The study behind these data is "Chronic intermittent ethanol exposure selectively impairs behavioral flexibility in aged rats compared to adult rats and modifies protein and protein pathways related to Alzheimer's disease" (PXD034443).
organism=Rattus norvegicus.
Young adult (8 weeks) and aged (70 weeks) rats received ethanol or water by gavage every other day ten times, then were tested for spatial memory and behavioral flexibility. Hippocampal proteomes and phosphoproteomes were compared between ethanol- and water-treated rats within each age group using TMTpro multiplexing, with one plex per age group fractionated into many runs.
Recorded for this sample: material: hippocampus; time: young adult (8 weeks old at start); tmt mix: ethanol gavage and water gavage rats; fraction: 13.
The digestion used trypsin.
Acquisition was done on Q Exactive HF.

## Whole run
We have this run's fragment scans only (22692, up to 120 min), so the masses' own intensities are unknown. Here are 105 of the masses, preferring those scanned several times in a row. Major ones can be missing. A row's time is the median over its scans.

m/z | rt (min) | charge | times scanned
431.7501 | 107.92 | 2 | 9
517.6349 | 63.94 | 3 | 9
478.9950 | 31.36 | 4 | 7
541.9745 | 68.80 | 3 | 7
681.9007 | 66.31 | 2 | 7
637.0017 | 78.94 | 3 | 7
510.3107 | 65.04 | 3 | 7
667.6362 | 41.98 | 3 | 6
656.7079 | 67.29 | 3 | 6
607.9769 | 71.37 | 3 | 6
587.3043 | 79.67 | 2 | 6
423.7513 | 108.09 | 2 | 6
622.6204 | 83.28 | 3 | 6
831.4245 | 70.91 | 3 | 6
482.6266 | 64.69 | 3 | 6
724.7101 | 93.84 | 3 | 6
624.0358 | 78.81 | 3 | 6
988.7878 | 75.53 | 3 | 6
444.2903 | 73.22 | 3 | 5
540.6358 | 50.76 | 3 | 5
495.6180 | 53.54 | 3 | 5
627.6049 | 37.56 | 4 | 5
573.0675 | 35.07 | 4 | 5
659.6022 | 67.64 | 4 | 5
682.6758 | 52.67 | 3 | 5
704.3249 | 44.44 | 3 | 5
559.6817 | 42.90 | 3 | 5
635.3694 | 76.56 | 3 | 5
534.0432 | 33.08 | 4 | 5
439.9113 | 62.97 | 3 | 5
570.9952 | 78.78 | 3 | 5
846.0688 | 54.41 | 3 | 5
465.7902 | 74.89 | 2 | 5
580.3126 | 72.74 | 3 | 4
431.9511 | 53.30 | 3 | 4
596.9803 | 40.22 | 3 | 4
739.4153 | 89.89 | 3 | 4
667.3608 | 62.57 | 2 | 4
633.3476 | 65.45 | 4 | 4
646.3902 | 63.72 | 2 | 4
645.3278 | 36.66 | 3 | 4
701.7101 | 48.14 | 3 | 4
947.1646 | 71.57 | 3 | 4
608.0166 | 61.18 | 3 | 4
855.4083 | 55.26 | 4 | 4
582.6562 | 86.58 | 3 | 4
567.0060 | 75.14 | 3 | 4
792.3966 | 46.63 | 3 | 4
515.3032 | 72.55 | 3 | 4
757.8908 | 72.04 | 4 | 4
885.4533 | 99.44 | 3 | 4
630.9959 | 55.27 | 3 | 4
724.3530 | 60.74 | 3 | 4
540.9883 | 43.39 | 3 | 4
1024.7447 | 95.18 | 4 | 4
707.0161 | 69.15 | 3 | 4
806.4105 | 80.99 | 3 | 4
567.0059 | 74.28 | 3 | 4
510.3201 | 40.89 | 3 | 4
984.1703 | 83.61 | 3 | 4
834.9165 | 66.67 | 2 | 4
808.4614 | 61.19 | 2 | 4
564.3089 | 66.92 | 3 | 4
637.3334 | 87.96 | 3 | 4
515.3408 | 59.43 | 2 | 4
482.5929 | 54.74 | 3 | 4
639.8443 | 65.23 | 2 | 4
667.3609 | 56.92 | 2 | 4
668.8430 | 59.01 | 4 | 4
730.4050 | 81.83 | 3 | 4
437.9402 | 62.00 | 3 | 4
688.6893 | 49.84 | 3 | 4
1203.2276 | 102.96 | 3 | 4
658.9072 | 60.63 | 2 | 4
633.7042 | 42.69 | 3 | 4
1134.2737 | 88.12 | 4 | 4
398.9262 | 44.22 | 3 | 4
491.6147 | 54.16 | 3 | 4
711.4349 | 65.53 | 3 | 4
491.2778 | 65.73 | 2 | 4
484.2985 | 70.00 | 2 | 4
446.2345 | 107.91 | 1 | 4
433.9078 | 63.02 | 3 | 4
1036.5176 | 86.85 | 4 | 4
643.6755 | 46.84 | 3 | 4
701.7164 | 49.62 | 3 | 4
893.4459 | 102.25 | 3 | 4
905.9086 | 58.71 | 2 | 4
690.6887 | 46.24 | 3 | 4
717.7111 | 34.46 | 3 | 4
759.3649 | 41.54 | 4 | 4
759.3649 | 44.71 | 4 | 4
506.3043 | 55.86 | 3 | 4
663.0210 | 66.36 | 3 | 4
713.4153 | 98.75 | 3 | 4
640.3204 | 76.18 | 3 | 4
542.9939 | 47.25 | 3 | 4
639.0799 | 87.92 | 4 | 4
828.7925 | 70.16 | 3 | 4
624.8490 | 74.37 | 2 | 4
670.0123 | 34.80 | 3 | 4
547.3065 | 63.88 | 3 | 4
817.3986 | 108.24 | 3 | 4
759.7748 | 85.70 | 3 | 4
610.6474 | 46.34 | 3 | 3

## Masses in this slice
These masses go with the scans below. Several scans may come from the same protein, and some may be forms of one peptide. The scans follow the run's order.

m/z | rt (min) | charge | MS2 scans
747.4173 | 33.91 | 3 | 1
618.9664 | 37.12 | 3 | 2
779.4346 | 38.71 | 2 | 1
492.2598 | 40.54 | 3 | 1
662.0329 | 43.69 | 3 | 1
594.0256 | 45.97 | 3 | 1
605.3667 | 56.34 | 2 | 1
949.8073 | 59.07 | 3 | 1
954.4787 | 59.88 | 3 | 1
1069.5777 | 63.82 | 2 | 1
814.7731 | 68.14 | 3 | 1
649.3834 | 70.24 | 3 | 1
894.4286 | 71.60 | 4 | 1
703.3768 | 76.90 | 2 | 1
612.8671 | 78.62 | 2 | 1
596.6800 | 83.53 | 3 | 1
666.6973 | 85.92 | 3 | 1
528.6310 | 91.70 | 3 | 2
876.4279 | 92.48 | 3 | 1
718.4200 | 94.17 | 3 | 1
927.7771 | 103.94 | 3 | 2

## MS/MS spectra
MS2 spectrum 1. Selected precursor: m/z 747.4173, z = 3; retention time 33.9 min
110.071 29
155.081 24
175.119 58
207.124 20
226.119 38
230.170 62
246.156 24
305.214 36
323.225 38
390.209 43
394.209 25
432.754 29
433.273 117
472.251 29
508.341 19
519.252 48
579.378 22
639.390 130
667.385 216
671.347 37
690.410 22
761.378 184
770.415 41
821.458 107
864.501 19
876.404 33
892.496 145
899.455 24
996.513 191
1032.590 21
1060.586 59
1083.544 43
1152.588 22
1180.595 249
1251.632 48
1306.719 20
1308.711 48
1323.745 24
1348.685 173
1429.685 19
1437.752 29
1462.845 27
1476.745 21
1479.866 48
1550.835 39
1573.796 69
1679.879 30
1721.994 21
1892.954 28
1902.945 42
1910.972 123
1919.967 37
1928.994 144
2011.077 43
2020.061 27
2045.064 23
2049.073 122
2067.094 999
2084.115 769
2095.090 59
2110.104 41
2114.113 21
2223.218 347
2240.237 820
What each peak is: 2240.237: precursor | 761.378: y6 | 175.119: y1 | 1308.711: y8 | 519.252: y4 | 1479.866: b7 | 390.209: y3 | 1550.835: y10 | 305.214: cleaved tag | 876.404: y7 | 1679.879: y11 | 1437.752: y9 | 1462.845: b7-NH3 | 690.410: b3 | 1721.994: b9
Interpretation: QK[TMTpro]EIEK[TMTpro]DLEEQSR
How sure: 90%
Protein: Adaptor protein, phosphotyrosine interacting with PH domain and leucine zipper 1 (Appl1, A0ABK0M7T7)

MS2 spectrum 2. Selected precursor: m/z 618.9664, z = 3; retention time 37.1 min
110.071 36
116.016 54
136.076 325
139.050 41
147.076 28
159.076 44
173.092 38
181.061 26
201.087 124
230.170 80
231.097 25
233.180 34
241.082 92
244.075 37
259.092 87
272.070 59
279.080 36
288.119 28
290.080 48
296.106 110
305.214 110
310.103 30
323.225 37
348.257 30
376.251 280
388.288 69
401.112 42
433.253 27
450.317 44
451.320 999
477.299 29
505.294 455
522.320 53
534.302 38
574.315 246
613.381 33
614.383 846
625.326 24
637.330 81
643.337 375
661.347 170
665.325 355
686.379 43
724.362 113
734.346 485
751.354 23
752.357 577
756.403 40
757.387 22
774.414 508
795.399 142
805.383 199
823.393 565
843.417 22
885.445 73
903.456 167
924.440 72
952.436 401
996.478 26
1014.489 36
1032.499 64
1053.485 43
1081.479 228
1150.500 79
What each peak is: 451.320: y1 | 614.383: y2 | 752.357: b4 | 823.393: b5 | 774.414: y3 | 734.346: b4-H2O | 505.294: b2 | 952.436: b6 | 665.325: b3 | 136.076: immonium Y | 376.251: b1 | 1081.479: b7 | 805.383: b5-H2O | 903.456: y4 | 795.399: a5 | 201.087: int(AE) | 724.362: a4 | 305.214: cleaved tag | 241.082: int(EE-H2O) | 259.092: int(EE) | 637.330: a3 | 885.445: y4-H2O | 924.440: a6 | 1032.499: y5 | 272.070: int(EC[Carbamidomethyl]-H2O) | 290.080: int(EC[Carbamidomethyl]) | 159.076: int(SA) | 1053.485: a7 | 756.403: y3-H2O | 173.092: int(AE-CO) | 1014.489: y5-H2O | 348.257: a1 | 477.299: a2 | 288.119: int(SAE) | 231.097: int(EE-CO) | 757.387: y3-NH3
Interpretation: [TMTpro]-AEC[Carbamidomethyl]SAEEC[Carbamidomethyl]YK[TMTpro]
How sure: 99%
Protein: NADP-dependent malic enzyme (Me1, P13697)

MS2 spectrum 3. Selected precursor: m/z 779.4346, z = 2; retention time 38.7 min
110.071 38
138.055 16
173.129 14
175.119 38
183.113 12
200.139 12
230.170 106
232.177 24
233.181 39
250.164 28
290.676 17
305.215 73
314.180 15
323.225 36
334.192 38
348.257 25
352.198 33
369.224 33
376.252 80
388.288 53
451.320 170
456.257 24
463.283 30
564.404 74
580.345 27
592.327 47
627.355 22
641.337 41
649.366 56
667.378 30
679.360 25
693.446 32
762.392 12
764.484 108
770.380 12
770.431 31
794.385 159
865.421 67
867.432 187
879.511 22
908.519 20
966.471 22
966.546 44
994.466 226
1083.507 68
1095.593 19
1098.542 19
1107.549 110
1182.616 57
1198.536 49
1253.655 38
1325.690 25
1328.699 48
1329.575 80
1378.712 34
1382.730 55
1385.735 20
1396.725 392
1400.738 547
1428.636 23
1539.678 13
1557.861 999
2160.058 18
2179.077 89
What each peak is: 1557.861: precursor | 994.466: b7 | 451.320: y1 | 794.385: b5 | 1107.549: b8 | 764.484: y4 | 376.252: b1 | 564.404: y2 | 305.215: cleaved tag | 865.421: b6 | 1182.616: y8 | 592.327: b3 | 966.546: y6 | 693.446: y3 | 770.431: precursor-H2O++ | 463.283: b2 | 679.360: b4 | 348.257: a1 | 966.471: a7 | 879.511: y5 | 1095.593: y7
Interpretation: [TMTpro]-ASESDAEIK[TMTpro]
How sure: 99%
Protein: Sperm antigen with calponin homology and coiled-coil domains 1 (Specc1, A0A0G2K5D7)

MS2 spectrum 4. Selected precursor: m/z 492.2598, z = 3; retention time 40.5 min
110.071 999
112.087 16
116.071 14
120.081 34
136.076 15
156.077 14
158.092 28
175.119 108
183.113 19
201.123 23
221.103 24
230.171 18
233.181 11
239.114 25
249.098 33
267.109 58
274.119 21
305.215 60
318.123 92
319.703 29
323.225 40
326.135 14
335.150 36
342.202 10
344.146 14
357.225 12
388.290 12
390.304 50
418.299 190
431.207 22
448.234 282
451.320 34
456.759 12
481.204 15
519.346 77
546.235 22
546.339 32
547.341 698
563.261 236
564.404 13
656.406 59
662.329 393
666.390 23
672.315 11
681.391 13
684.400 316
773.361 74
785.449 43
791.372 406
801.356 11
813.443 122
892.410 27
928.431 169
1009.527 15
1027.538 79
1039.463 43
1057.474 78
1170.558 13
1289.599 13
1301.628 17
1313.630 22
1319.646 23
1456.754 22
What each peak is: 110.071: immonium H | 547.341: b2 | 791.372: y6 | 662.329: y5 | 684.400: b3 | 448.234: y3 | 563.261: y4 | 418.299: b1 | 928.431: y7 | 813.443: b4 | 175.119: y1 | 318.123: y2-NH3 | 1027.538: b6 | 1057.474: y8 | 519.346: a2 | 773.361: y6-H2O | 305.215: cleaved tag | 656.406: a3 | 267.109: int(EH) | 390.304: a1 | 785.449: a4 | 1039.463: y8-H2O | 335.150: y2 | 249.098: int(EH-H2O) | 158.092: y1-NH3 | 239.114: int(EH-CO) | 666.390: b3-H2O | 431.207: y3-NH3 | 546.235: y4-NH3 | 112.087: immonium R-NH3 | 1009.527: b6-H2O | 481.204: int(HEVD) | 326.135: int(EVD-H2O) | 344.146: int(EVD) | 456.759: b5++
Interpretation: [TMTpro]-LEHEVDLC[Carbamidomethyl]R
How sure: 99%
Protein: E3 ubiquitin-protein ligase HUWE1 (Huwe1, P51593)

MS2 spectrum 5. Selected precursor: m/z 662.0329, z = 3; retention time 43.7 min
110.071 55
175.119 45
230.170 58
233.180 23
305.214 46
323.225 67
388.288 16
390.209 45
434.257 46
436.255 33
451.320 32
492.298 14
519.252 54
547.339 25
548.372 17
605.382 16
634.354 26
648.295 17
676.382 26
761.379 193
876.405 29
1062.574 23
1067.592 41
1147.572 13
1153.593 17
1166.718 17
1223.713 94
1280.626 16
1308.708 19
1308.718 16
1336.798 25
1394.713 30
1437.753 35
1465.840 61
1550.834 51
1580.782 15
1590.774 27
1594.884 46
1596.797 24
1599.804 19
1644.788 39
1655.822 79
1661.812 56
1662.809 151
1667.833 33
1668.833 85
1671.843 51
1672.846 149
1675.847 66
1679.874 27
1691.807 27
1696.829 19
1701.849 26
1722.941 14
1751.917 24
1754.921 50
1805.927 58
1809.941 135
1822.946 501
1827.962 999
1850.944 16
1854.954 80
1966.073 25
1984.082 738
Relative to scan 1, this peptide measures about 256.15 Da lighter. Shared peaks include scan 1's y1, y3, y4, y6, y7, y8, y9 and y10. Moved by the same mass: scan 1's b3 to 434.257 (b1 here), b7 to 1223.713 (b5 here), b9 to 1465.840 (b7 here).
What each peak is: 1984.082: precursor | 761.379: y6 | 1223.713: b5 | 1465.840: b7 | 519.252: y4 | 1550.834: y10 | 305.214: cleaved tag | 1594.884: b8 | 434.257: b1 | 175.119: y1 | 390.209: y3 | 1437.753: y9 | 876.405: y7 | 676.382: b3 | 1336.798: b6 | 547.339: b2 | 1308.708: y8 | 648.295: y5 | 1722.941: b9
Interpretation: [TMTpro]-EIEK[TMTpro]DLEEQSR
How sure: 99%
Protein: Adaptor protein, phosphotyrosine interacting with PH domain and leucine zipper 1 (Appl1, A0ABK0M7T7)

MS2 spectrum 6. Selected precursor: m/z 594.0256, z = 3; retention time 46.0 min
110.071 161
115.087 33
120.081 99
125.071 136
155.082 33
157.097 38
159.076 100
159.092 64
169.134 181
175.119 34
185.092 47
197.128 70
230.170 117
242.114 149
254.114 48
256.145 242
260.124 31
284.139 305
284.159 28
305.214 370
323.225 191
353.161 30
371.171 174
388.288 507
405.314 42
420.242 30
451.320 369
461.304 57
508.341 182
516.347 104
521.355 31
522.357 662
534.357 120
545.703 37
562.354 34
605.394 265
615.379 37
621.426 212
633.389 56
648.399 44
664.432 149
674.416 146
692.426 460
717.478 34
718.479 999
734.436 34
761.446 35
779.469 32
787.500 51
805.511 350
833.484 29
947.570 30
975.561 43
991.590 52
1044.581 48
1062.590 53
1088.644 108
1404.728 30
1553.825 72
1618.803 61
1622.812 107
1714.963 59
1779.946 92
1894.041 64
What each peak is: 718.479: y4 | 522.357: y2 | 692.426: b4 | 305.214: cleaved tag | 451.320: y1 | 805.511: y5 | 284.139: int(PW) | 605.394: int(ATK[TMTpro]) | 256.145: int(PW-CO) | 621.426: y3 | 169.134: int(PV-CO) | 371.171: int(PWS) | 242.114: b3-H2O | 664.432: a4 | 674.416: b4-H2O | 534.357: int(TK[TMTpro]) | 1088.644: y7 | 516.347: int(TK[TMTpro]-H2O) | 159.076: b2 | 197.128: int(PV) | 159.092: immonium W | 1062.590: b7 | 991.590: y6 | 787.500: y5-H2O | 1044.581: b7-H2O | 185.092: int(SP) | 975.561: b6 | 157.097: int(SP-CO) | 260.124: b3 | 947.570: a6 | 353.161: int(PWS-H2O) | 284.159: int(SPV)
Interpretation: SATK[TMTpro]PWSPVAK[TMTpro]
How sure: 99%
Protein: Sperm antigen with calponin homology and coiled-coil domains 1 (Specc1, A0A0G2K5D7)

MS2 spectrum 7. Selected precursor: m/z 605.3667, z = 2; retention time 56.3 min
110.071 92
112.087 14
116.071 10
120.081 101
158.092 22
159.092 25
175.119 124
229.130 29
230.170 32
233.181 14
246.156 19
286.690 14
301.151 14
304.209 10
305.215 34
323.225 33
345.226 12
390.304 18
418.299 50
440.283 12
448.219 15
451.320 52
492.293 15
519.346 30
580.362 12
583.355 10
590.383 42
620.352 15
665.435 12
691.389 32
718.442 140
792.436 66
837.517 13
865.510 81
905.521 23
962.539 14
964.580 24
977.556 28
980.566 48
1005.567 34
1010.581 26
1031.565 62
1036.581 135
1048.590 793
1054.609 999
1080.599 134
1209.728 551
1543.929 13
What each peak is: 1209.728: precursor | 718.442: b4 | 175.119: y1 | 120.081: immonium F | 865.510: b5 | 792.436: y7 | 418.299: b1 | 590.383: b3 | 305.215: cleaved tag | 691.389: y6 | 519.346: b2 | 229.130: y2-NH3 | 964.580: b6 | 158.092: y1-NH3 | 246.156: y2 | 390.304: a1 | 492.293: y4 | 448.219: int(TAQF) | 620.352: y5 | 112.087: immonium R-NH3 | 301.151: int(TAQ) | 837.517: a5 | 345.226: y3
Interpretation: [TMTpro]-LTAQFVAR
How sure: 99%
Protein: Splicing factor 3A subunit 1 (Sf3a1, D3ZQM0)

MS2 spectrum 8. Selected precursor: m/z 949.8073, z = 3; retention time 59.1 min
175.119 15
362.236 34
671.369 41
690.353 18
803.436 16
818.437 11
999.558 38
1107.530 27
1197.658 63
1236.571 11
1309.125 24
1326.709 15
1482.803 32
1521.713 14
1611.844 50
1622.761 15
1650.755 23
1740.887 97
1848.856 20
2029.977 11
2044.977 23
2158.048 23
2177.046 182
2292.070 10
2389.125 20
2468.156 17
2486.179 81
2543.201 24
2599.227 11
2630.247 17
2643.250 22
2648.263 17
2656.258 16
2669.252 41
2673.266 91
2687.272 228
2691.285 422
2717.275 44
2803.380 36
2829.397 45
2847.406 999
What each peak is: 2847.406: precursor | 2177.046: y21 | 1740.887: y17 | 2486.179: y24 | 1197.658: y13 | 1611.844: y16 | 671.369: b4 | 999.558: y11 | 362.236: b1 | 1482.803: y15 | 1107.530: b8 | 2044.977: b16 | 2158.048: b17 | 1650.755: b12 | 1848.856: b14 | 2389.125: y23 | 690.353: y8 | 2468.156: y24-H2O | 2656.258: b24-NH3 | 803.436: y9 | 1326.709: y14 | 1622.761: a12 | 175.119: y1 | 1521.713: b11 | 2599.227: b23-NH3 | 1236.571: b9 | 2029.977: y20 | 818.437: b5 | 2292.070: y22
Interpretation: [TMTpro]-GPPDFSSDEEREPTPVLGSGASVGR
How sure: 99%
Protein: Lamina-associated polypeptide 2, isoform beta (Tmpo, Q62733)

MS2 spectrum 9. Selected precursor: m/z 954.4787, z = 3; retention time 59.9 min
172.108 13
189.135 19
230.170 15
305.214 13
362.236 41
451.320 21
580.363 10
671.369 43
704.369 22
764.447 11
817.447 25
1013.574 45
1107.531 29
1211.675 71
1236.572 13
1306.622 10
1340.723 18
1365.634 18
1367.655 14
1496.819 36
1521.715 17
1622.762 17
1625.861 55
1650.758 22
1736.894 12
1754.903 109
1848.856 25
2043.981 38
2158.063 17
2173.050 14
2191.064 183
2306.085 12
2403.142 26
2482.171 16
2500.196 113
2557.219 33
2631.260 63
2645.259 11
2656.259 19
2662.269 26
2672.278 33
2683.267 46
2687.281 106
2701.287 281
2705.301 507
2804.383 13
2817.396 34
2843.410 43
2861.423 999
Relative to scan 8, the neutral mass is about 14.01 Da heavier. Recurring here: that scan's b1, b4, b8, b9, b11, b12, b14 and b17. Moved by the same mass: scan 8's y1 to 189.135, y8 to 704.369, y9 to 817.447, y11 to 1013.574, y13 to 1211.675.
What each peak is: 2861.423: precursor | 2191.064: y21 | 2500.196: y24 | 1754.903: y17 | 1211.675: y13 | 1625.861: y16 | 1013.574: y11 | 671.369: b4 | 362.236: b1 | 2043.981: y20 | 1496.819: y15 | 1107.531: b8 | 2403.142: y23 | 1848.856: b14 | 817.447: y9 | 1650.758: b12 | 704.369: y8 | 2656.259: b24-NH3 | 189.135: y1 | 1340.723: y14 | 2158.063: b17 | 1521.715: b11 | 1622.762: a12 | 2482.171: y24-H2O | 2173.050: y21-H2O | 1236.572: b9 | 172.108: y1-NH3 | 305.214: cleaved tag | 2306.085: y22 | 1736.894: y17-H2O
Interpretation: [TMTpro]-GPPDFSSDEEREPTPVLGSGASVGR[Methyl]
How sure: 90%
Protein: Lamina-associated polypeptide 2, isoform beta (Tmpo, Q62733)

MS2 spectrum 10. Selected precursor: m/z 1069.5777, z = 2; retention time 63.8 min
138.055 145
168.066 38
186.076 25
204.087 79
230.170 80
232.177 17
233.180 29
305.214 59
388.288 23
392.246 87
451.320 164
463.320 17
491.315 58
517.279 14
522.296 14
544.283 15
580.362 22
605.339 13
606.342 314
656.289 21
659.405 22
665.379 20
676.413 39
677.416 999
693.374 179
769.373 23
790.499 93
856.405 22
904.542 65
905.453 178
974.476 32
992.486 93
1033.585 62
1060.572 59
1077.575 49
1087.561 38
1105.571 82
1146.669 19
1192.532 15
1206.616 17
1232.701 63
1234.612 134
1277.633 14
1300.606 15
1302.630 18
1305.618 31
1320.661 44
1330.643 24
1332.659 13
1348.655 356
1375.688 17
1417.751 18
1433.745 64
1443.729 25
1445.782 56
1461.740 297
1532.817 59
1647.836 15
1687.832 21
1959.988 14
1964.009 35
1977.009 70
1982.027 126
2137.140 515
What each peak is: 677.416: y3 | 1348.655: b10 | 606.342: b3 | 1461.740: b11 | 693.374: b4 | 905.453: b6 | 451.320: y1 | 1234.612: b9 | 992.486: b7 | 790.499: y4 | 392.246: b1 | 1105.571: b8 | 904.542: y5 | 1433.745: a11 | 1033.585: y6 | 1060.572: precursor-H2O++ | 1532.817: y11 | 305.214: cleaved tag | 491.315: b2 | 1445.782: y10 | 1077.575: a8 | 1320.661: a10 | 1087.561: b8-H2O | 974.476: b7-H2O | 1443.729: b11-H2O | 1330.643: b10-H2O | 659.405: y3-H2O | 580.362: y2 | 656.289: int(PDSLEN) | 1687.832: b13 | 665.379: a4 | 1146.669: y7 | 1206.616: a9 | 463.320: a2 | 1647.836: y12
Interpretation: [TMTpro]-SVDSPDSLENIPEK[TMTpro]
How sure: 99%
Protein: Rho-related GTP-binding protein RhoB (Rhob, P62747)

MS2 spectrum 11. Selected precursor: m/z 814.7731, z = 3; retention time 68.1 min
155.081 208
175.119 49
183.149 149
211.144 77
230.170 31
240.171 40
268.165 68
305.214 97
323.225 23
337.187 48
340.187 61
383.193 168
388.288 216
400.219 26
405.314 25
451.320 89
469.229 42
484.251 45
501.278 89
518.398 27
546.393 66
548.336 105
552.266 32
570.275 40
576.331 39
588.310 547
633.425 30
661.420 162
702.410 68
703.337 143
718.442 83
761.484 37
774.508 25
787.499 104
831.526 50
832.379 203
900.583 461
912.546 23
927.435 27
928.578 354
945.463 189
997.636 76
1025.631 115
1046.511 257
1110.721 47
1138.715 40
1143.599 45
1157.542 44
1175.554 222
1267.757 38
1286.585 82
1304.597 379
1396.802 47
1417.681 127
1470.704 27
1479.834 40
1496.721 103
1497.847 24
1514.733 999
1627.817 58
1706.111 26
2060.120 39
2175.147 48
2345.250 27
What each peak is: 1514.733: y13 | 588.310: y5 | 900.583: a6 | 1304.597: y11 | 928.578: b6 | 1046.511: y9 | 1175.554: y10 | 155.081: b2 | 832.379: y7 | 945.463: y8 | 383.193: b4 | 661.420: int(IDK[TMTpro]) | 183.149: int(LP-CO) | 703.337: y6 | 1417.681: y12 | 1025.631: b7 | 548.336: int(DK[TMTpro]) | 1496.721: y13-H2O | 305.214: cleaved tag | 501.278: y4 | 718.442: int(GIDK[TMTpro]) | 1286.585: y11-H2O | 211.144: int(LP) | 997.636: a7 | 268.165: b3 | 546.393: int(K[TMTpro]L) | 340.187: int(PIE) | 1627.817: y14 | 175.119: y1 | 2175.147: y16 | 1396.802: b10 | 1110.721: a8 | 484.251: y4-NH3 | 1157.542: y10-H2O | 469.229: int(PIEE) | 1138.715: b8 | 1479.834: b11-H2O | 570.275: int(PIEET) | 240.171: a3 | 2060.120: y15 | 1267.757: b9 | 518.398: int(K[TMTpro]L-CO) | 2345.250: y18 | 774.508: int(IDK[TMTpro]L) | 1497.847: b11
Interpretation: PGIDK[TMTpro]LPIEETLEDSPQTR
How sure: 99%
Protein: Adaptor protein, phosphotyrosine interacting with PH domain and leucine zipper 1 (Appl1, A0ABK0M7T7)

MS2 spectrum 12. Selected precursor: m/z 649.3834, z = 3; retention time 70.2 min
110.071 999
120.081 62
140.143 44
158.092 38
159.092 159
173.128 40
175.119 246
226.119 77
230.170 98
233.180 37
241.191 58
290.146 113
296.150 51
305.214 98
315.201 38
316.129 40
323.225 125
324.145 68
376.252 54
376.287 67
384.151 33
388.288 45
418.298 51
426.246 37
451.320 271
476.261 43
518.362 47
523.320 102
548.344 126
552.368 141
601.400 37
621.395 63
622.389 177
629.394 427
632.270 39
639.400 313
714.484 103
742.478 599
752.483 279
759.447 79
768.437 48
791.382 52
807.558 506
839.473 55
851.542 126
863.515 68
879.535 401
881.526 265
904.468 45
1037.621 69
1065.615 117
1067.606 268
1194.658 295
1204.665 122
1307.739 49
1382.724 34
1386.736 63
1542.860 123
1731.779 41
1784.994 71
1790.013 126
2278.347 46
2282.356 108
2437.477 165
What each peak is: 110.071: immonium H | 742.478: b4 | 629.394: b3 | 879.535: b5 | 639.400: y3 | 1194.658: b7 | 752.483: y4 | 451.320: y1 | 1067.606: y6 | 881.526: y5 | 159.092: immonium W | 552.368: y2 | 851.542: a5 | 1542.860: y10 | 1204.665: y7 | 1065.615: b6 | 714.484: a4 | 305.214: cleaved tag | 226.119: int(PQ) | 1037.621: a6 | 863.515: y5-H2O | 324.145: int(HW) | 376.287: a1 | 791.382: int(PQIHWE) | 296.150: int(HW-CO) | 1307.739: b8 | 476.261: int(PQIH) | 316.129: int(WE) | 601.400: a3
Interpretation: [TMTpro]-VPQIHWELSTK[TMTpro]
How sure: 99%
Protein: AarF domain-containing protein kinase 1 (Adck1, A0A8I5Y874)

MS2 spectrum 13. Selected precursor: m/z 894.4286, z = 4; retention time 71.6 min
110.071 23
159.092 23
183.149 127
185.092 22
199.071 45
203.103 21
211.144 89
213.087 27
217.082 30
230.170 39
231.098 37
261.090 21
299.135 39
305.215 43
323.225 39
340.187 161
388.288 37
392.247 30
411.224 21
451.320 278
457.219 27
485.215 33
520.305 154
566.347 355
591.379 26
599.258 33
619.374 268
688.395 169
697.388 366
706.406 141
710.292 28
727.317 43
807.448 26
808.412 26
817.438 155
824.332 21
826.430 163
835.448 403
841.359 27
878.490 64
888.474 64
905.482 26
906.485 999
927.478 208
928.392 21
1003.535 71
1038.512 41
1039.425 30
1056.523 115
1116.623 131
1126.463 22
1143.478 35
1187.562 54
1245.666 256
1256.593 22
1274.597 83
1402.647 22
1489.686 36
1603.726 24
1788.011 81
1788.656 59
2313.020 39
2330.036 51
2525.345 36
What each peak is: 906.485: b6 | 835.448: b5 | 697.388: y3 | 566.347: y2 | 451.320: y1 | 619.374: b3 | 1245.666: b9 | 927.478: y5 | 688.395: b4-H2O | 826.430: y4 | 340.187: int(PIE) | 817.438: b5-H2O | 520.305: b2 | 706.406: b4 | 1116.623: b8 | 183.149: int(PI-CO) | 1056.523: y6 | 211.144: int(PI) | 1274.597: y8 | 1003.535: b7 | 888.474: b6-H2O | 878.490: a6 | 1187.562: y7 | 2330.036: y17 | 199.071: int(SE-H2O) | 727.317: int(PSNWNQ) | 305.215: cleaved tag | 1038.512: y6-H2O | 2313.020: y17-NH3 | 299.135: int(PSN) | 231.098: int(ET) | 1489.686: y10 | 599.258: int(PSNWN) | 485.215: int(PSNW) | 217.082: int(SE) | 392.247: b1 | 213.087: int(ET-H2O) | 591.379: a3 | 808.412: y4-H2O | 807.448: a5 | 1603.726: y11 | 159.092: immonium W | 185.092: int(PS) | 1256.593: y8-H2O | 1402.647: y9 | 203.103: int(ET-CO) | 411.224: int(EAPI) | 261.090: int(ME)
Interpretation: [TMTpro]-SQVSEAPIEPSNWNQNSQSMETEMDK[TMTpro]
How sure: 99%
Protein: YLP motif-containing protein 1 (Ylpm1, A0A0G2JYQ3)

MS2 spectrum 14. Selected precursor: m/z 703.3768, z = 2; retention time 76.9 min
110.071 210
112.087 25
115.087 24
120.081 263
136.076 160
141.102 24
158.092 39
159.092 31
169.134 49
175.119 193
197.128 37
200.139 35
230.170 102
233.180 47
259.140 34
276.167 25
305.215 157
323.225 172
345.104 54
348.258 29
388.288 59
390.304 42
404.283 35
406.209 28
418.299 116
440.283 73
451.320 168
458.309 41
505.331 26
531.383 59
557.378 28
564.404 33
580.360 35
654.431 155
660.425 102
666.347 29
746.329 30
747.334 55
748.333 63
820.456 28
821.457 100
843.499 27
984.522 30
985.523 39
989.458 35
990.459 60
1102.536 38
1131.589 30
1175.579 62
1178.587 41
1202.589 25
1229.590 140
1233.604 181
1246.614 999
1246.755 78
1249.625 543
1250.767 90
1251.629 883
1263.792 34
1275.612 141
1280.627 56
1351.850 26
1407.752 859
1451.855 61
What each peak is: 120.081: immonium F | 175.119: y1 | 136.076: immonium Y | 305.215: cleaved tag | 418.299: b1 | 660.425: b3 | 531.383: b2 | 390.304: a1 | 158.092: y1-NH3 | 259.140: y2-NH3 | 746.329: y5 | 406.209: y3-NH3 | 820.456: b4 | 276.167: y2 | 112.087: immonium R-NH3
Interpretation: [TMTpro]-LLEC[Carbamidomethyl]YFTR
How sure: 90%
Protein: E3 ubiquitin-protein ligase HUWE1 (Huwe1, P51593)

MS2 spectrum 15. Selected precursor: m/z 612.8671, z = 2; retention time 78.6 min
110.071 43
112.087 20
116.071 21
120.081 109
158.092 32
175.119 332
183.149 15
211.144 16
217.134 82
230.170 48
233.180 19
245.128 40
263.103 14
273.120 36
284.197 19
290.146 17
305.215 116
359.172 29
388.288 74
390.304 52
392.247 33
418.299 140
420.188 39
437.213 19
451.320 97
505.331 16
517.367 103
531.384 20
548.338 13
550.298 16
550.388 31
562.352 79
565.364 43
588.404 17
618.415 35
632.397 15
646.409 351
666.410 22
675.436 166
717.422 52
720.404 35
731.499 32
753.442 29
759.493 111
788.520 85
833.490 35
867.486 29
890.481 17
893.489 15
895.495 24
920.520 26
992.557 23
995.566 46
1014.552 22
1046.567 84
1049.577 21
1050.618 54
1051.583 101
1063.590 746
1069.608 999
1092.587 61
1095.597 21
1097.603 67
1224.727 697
What each peak is: 1224.727: precursor | 175.119: y1 | 675.436: b4 | 305.215: cleaved tag | 120.081: immonium F | 788.520: b5 | 562.352: b3 | 1050.618: b7 | 420.188: y3-NH3 | 273.120: y2-NH3 | 833.490: y7 | 720.404: y6 | 392.247: b1 | 158.092: y1-NH3 | 112.087: immonium R-NH3 | 437.213: y3 | 290.146: y2 | 505.331: b2 | 550.298: y4
Interpretation: [TMTpro]-SLGLIFDR
How sure: 99%
Protein: Synaptotagmin-like protein 5 (Sytl5, Q812E4)

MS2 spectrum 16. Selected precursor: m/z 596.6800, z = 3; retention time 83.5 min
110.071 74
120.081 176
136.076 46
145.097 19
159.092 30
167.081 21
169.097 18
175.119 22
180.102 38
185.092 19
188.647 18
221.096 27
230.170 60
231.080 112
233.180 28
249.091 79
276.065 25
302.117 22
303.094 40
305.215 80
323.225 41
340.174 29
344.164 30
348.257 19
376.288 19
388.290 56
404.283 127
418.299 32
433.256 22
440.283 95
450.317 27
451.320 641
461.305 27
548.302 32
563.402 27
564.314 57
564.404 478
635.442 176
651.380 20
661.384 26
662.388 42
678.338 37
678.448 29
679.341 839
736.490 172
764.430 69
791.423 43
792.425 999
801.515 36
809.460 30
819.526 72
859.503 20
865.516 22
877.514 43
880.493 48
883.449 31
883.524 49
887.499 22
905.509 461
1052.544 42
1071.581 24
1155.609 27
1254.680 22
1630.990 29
What each peak is: 792.425: b4 | 679.341: b3 | 451.320: y1 | 564.404: y2 | 905.509: b5 | 635.442: y3 | 736.490: y4 | 404.283: b1 | 231.080: int(M[Oxidation]T-H2O) | 305.215: cleaved tag | 249.091: int(M[Oxidation]T) | 819.526: y5-CH4SO | 764.430: a4 | 564.314: b2 | 883.524: y5 | 877.514: a5 | 1052.544: b6 | 221.096: int(M[Oxidation]T-CO) | 276.065: int(C[Carbamidomethyl]D) | 887.499: b5-H2O | 865.516: y5-H2O | 376.288: a1
Interpretation: [TMTpro]-VC[Carbamidomethyl]DLIM[Oxidation]TAIK[TMTpro]
How sure: 99%
Protein: E3 ubiquitin-protein ligase HUWE1 (Huwe1, P51593)

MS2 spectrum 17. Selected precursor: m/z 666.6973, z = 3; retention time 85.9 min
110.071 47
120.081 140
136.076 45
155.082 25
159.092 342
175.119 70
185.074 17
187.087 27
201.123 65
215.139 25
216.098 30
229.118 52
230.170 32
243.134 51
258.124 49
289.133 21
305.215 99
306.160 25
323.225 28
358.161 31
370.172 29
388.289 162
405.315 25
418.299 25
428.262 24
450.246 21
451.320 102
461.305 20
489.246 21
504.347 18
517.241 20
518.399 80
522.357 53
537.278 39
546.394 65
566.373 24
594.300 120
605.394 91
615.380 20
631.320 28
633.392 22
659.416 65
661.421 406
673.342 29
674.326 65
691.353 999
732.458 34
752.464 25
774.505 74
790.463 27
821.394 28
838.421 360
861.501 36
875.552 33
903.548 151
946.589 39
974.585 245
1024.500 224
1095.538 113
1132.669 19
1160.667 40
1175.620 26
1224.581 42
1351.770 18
What each peak is: 691.353: y7 | 661.421: b3 | 838.421: y8 | 159.092: immonium W | 974.585: b6 | 1024.500: y9 | 903.548: b5 | 120.081: immonium F | 594.300: y6 | 1095.538: y10 | 305.215: cleaved tag | 518.399: a2 | 774.505: b4 | 175.119: y1 | 674.326: y7-NH3 | 546.394: b2 | 201.123: int(LD-CO) | 229.118: int(LD) | 243.134: int(LE) | 258.124: int(AW) | 1224.581: y11 | 1160.667: b7 | 946.589: a6 | 537.278: y5 | 875.552: a5 | 358.161: int(DLE) | 216.098: int(SGA) | 673.342: y7-H2O | 370.172: int(PGSGA) | 821.394: y8-NH3 | 405.315: a1 | 215.139: int(LE-CO) | 155.082: int(PG) | 450.246: y4 | 517.241: int(PGSGAF) | 1132.669: a7
Interpretation: K[TMTpro]LDLEAWFPGSGAFR
How sure: 99%
Protein: Serine--tRNA ligase, cytoplasmic (Sars1, Q6P799)

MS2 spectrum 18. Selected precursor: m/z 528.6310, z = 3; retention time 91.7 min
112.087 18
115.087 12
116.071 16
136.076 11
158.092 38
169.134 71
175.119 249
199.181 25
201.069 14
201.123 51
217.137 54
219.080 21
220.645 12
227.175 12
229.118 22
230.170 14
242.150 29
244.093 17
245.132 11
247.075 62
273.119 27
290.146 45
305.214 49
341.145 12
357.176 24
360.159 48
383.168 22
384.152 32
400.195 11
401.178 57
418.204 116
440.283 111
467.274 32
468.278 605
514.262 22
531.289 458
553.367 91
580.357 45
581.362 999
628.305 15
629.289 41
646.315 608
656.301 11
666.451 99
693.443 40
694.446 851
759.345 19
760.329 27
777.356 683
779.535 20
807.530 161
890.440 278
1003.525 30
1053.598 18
What each peak is: 581.362: b2 | 694.446: b3 | 777.356: y6 | 646.315: y5 | 468.278: b1 | 531.289: y4 | 890.440: y7 | 175.119: y1 | 807.530: b4 | 418.204: y3 | 440.283: a1 | 666.451: a3 | 553.367: a2 | 247.075: int(MD) | 401.178: y3-NH3 | 217.137: int(LM-CO) | 201.123: int(DL-CO) | 305.214: cleaved tag | 360.159: int(LMD) | 290.146: y2 | 629.289: y5-NH3 | 158.092: y1-NH3 | 1003.525: y8 | 242.150: int(LQ) | 273.119: y2-NH3 | 760.329: y6-NH3 | 199.181: int(LL-CO) | 357.176: int(DLQ) | 514.262: y4-NH3 | 229.118: int(DL) | 219.080: int(MD-CO) | 779.535: a4 | 759.345: y6-H2O | 112.087: immonium R-NH3 | 1053.598: b6 | 244.093: int(QD) | 628.305: y5-H2O | 227.175: int(LL) | 136.076: immonium Y | 245.132: int(LM) | 400.195: y3-H2O
Interpretation: [TMTpro]-YLLLMDLQDR
How sure: 99%
Protein: NADP-dependent malic enzyme (Me1, P13697)

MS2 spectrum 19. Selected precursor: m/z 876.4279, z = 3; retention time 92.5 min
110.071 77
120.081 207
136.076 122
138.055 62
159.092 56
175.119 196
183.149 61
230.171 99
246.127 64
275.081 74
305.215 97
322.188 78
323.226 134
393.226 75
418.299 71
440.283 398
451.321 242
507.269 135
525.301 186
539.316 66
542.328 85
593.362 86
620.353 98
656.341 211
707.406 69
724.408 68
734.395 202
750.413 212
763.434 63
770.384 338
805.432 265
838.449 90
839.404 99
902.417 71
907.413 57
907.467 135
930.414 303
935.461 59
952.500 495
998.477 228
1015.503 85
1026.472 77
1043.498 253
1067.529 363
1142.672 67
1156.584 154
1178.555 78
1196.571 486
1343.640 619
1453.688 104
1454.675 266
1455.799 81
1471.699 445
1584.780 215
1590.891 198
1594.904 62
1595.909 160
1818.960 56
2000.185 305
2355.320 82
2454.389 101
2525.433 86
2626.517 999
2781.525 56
What each peak is: 1343.640: y11 | 952.500: y8 | 1196.571: y10 | 1471.699: y12 | 440.283: a1 | 1067.529: y9 | 770.384: b4 | 930.414: b5 | 1454.675: y12-NH3 | 805.432: y7 | 1043.498: b6 | 1584.780: y13 | 656.341: b3 | 120.081: immonium F | 734.395: y6 | 175.119: y1 | 525.301: b2 | 1156.584: b7 | 507.269: y4 | 136.076: immonium Y | 1453.688: y12-H2O | 620.353: y5 | 305.215: cleaved tag | 1015.503: a6 | 322.188: y2 | 1178.555: y10-H2O | 1026.472: b6-NH3 | 393.226: y3 | 275.081: int(NC[Carbamidomethyl]) | 902.417: a5
Interpretation: [TMTpro]-YGMNC[Carbamidomethyl]LIQFEDFANLNAFR
How sure: 99%
Protein: NADP-dependent malic enzyme (Me1, P13697)

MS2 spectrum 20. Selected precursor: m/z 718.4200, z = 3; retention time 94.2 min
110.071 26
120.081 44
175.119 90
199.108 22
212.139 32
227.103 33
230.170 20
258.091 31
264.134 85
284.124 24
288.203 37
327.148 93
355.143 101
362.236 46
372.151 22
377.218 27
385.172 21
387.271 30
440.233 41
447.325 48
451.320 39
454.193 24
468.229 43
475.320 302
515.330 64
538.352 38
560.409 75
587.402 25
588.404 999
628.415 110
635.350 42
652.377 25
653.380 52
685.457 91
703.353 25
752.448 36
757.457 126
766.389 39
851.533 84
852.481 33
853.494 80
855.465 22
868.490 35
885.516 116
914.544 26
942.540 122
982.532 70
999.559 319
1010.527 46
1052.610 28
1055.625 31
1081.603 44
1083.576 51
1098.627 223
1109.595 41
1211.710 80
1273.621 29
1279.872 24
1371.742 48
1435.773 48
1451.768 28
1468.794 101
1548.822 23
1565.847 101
What each peak is: 588.404: b3 | 999.559: y8 | 475.320: b2 | 1098.627: y9 | 757.457: y6 | 942.540: b6 | 885.516: y7 | 628.415: y5 | 1468.794: y12 | 1565.847: y13 | 355.143: int(PPC[Carbamidomethyl]) | 685.457: b4 | 175.119: y1 | 1211.710: y10 | 560.409: a3 | 982.532: y8-NH3 | 515.330: y4 | 1371.742: y11 | 447.325: a2 | 362.236: b1 | 1081.603: y9-NH3 | 468.229: int(LPPC[Carbamidomethyl]) | 288.203: y2 | 868.490: y7-NH3 | 258.091: int(PC[Carbamidomethyl]) | 1055.625: b7 | 387.271: y3 | 1451.768: y12-NH3 | 914.544: a6 | 1548.822: y13-NH3 | 372.151: int(NQE)
Interpretation: [TMTpro]-GLLPPC[Carbamidomethyl]IVNQEIQVLR
How sure: 99%
Protein: NADP-dependent malic enzyme (Me1, P13697)

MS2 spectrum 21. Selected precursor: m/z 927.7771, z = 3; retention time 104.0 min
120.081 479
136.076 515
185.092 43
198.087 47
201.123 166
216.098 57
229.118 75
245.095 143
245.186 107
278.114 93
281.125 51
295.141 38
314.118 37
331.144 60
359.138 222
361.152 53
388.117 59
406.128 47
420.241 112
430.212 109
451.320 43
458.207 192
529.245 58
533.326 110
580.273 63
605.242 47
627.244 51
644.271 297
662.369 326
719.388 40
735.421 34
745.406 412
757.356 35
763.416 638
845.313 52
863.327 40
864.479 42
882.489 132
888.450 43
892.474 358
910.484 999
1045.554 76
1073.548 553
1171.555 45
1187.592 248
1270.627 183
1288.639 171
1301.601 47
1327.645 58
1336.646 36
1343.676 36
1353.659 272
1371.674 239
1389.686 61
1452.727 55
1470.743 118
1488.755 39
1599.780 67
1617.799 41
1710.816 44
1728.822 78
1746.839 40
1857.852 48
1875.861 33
What each peak is: 910.484: b5 | 763.416: b4 | 1073.548: b6 | 136.076: immonium Y | 120.081: immonium F | 745.406: b4-H2O | 892.474: b5-H2O | 662.369: b3 | 644.271: int(PM[Oxidation]NVAD) | 1187.592: b7 | 1371.674: b9-H2O | 359.138: int(PM[Oxidation]N) | 458.207: int(PM[Oxidation]NV) | 1270.627: b8-H2O | 1288.639: b8 | 201.123: int(TV) | 245.095: int(M[Oxidation]P) | 882.489: a5 | 1470.743: b10-H2O | 420.241: b1 | 533.326: b2 | 245.186: y2 | 278.114: int(YN) | 1728.822: b12-H2O | 1045.554: a6 | 229.118: int(VE) | 1599.780: b11-H2O | 1389.686: b9 | 388.117: int(EEM[Oxidation]-H2O) | 529.245: int(PM[Oxidation]NVA) | 216.098: int(NT) | 361.152: int(M[Oxidation]NV) | 198.087: int(NT-H2O) | 406.128: int(EEM[Oxidation]) | 888.450: y8 | 1617.799: b11 | 1746.839: b12 | 1488.755: b10 | 735.421: a4 | 1875.861: b13-H2O
Interpretation: [TMTpro]-DIETFYNTTVEEM[Oxidation]PM[Oxidation]NVADLI
How sure: 99%
Protein: Eukaryotic initiation factor 4A-II (Eif4a2, Q5RKI1)

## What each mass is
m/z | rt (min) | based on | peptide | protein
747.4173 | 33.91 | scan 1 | QK[TMTpro]EIEK[TMTpro]DLEEQSR | Appl1
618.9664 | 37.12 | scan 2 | [TMTpro]-AEC[Carbamidomethyl]SAEEC[Carbamidomethyl]YK[TMTpro] | Me1
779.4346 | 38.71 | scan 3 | [TMTpro]-ASESDAEIK[TMTpro] | Specc1
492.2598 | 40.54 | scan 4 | [TMTpro]-LEHEVDLC[Carbamidomethyl]R | Huwe1
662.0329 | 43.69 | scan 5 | [TMTpro]-EIEK[TMTpro]DLEEQSR | Appl1
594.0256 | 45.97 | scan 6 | SATK[TMTpro]PWSPVAK[TMTpro] | Specc1
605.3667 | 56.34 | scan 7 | [TMTpro]-LTAQFVAR | Sf3a1
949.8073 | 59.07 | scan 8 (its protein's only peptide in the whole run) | [TMTpro]-GPPDFSSDEEREPTPVLGSGASVGR | Tmpo (rests on one peptide)
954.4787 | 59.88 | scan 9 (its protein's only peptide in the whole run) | [TMTpro]-GPPDFSSDEEREPTPVLGSGASVGR[Methyl] | Tmpo (rests on one peptide)
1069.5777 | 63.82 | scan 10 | [TMTpro]-SVDSPDSLENIPEK[TMTpro] | Rhob
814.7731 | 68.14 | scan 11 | PGIDK[TMTpro]LPIEETLEDSPQTR | Appl1
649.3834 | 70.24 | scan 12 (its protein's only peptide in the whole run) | [TMTpro]-VPQIHWELSTK[TMTpro] | Adck1 (rests on one peptide)
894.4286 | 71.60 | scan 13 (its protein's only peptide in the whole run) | [TMTpro]-SQVSEAPIEPSNWNQNSQSMETEMDK[TMTpro] | Ylpm1 (rests on one peptide)
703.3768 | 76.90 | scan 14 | [TMTpro]-LLEC[Carbamidomethyl]YFTR | Huwe1
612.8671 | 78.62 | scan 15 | [TMTpro]-SLGLIFDR | Sytl5
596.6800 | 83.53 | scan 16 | [TMTpro]-VC[Carbamidomethyl]DLIM[Oxidation]TAIK[TMTpro] | Huwe1
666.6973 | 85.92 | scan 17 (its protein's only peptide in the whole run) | K[TMTpro]LDLEAWFPGSGAFR | Sars1 (rests on one peptide)
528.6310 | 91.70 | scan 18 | [TMTpro]-YLLLMDLQDR | Me1
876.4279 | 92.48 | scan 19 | [TMTpro]-YGMNC[Carbamidomethyl]LIQFEDFANLNAFR | Me1
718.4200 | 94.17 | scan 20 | [TMTpro]-GLLPPC[Carbamidomethyl]IVNQEIQVLR | Me1
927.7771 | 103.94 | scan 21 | [TMTpro]-DIETFYNTTVEEM[Oxidation]PM[Oxidation]NVADLI | Eif4a2

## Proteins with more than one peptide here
- Scans 1, 5 and 11: 3 peptides of Adaptor protein, phosphotyrosine interacting with PH domain and leucine zipper 1 (Appl1, A0ABK0M7T7). These scans cover residues 2-20 and 668-680 of its 720 residues.
- Scans 2, 18, 19 and 20: 4 peptides of NADP-dependent malic enzyme (Me1, P13697). These scans cover residues 42-57, 72-81, 236-254 and 413-422 of its 572 residues.
- Scans 3 and 6: 2 peptides of Sperm antigen with calponin homology and coiled-coil domains 1 (Specc1, A0A0G2K5D7). These scans cover residues 3-13 and 651-659 of its 1058 residues.
- Scans 4, 14 and 16: 3 peptides of E3 ubiquitin-protein ligase HUWE1 (Huwe1, P51593). These scans cover residues 460-468, 1537-1546 and 4203-4210 of its 4454 residues.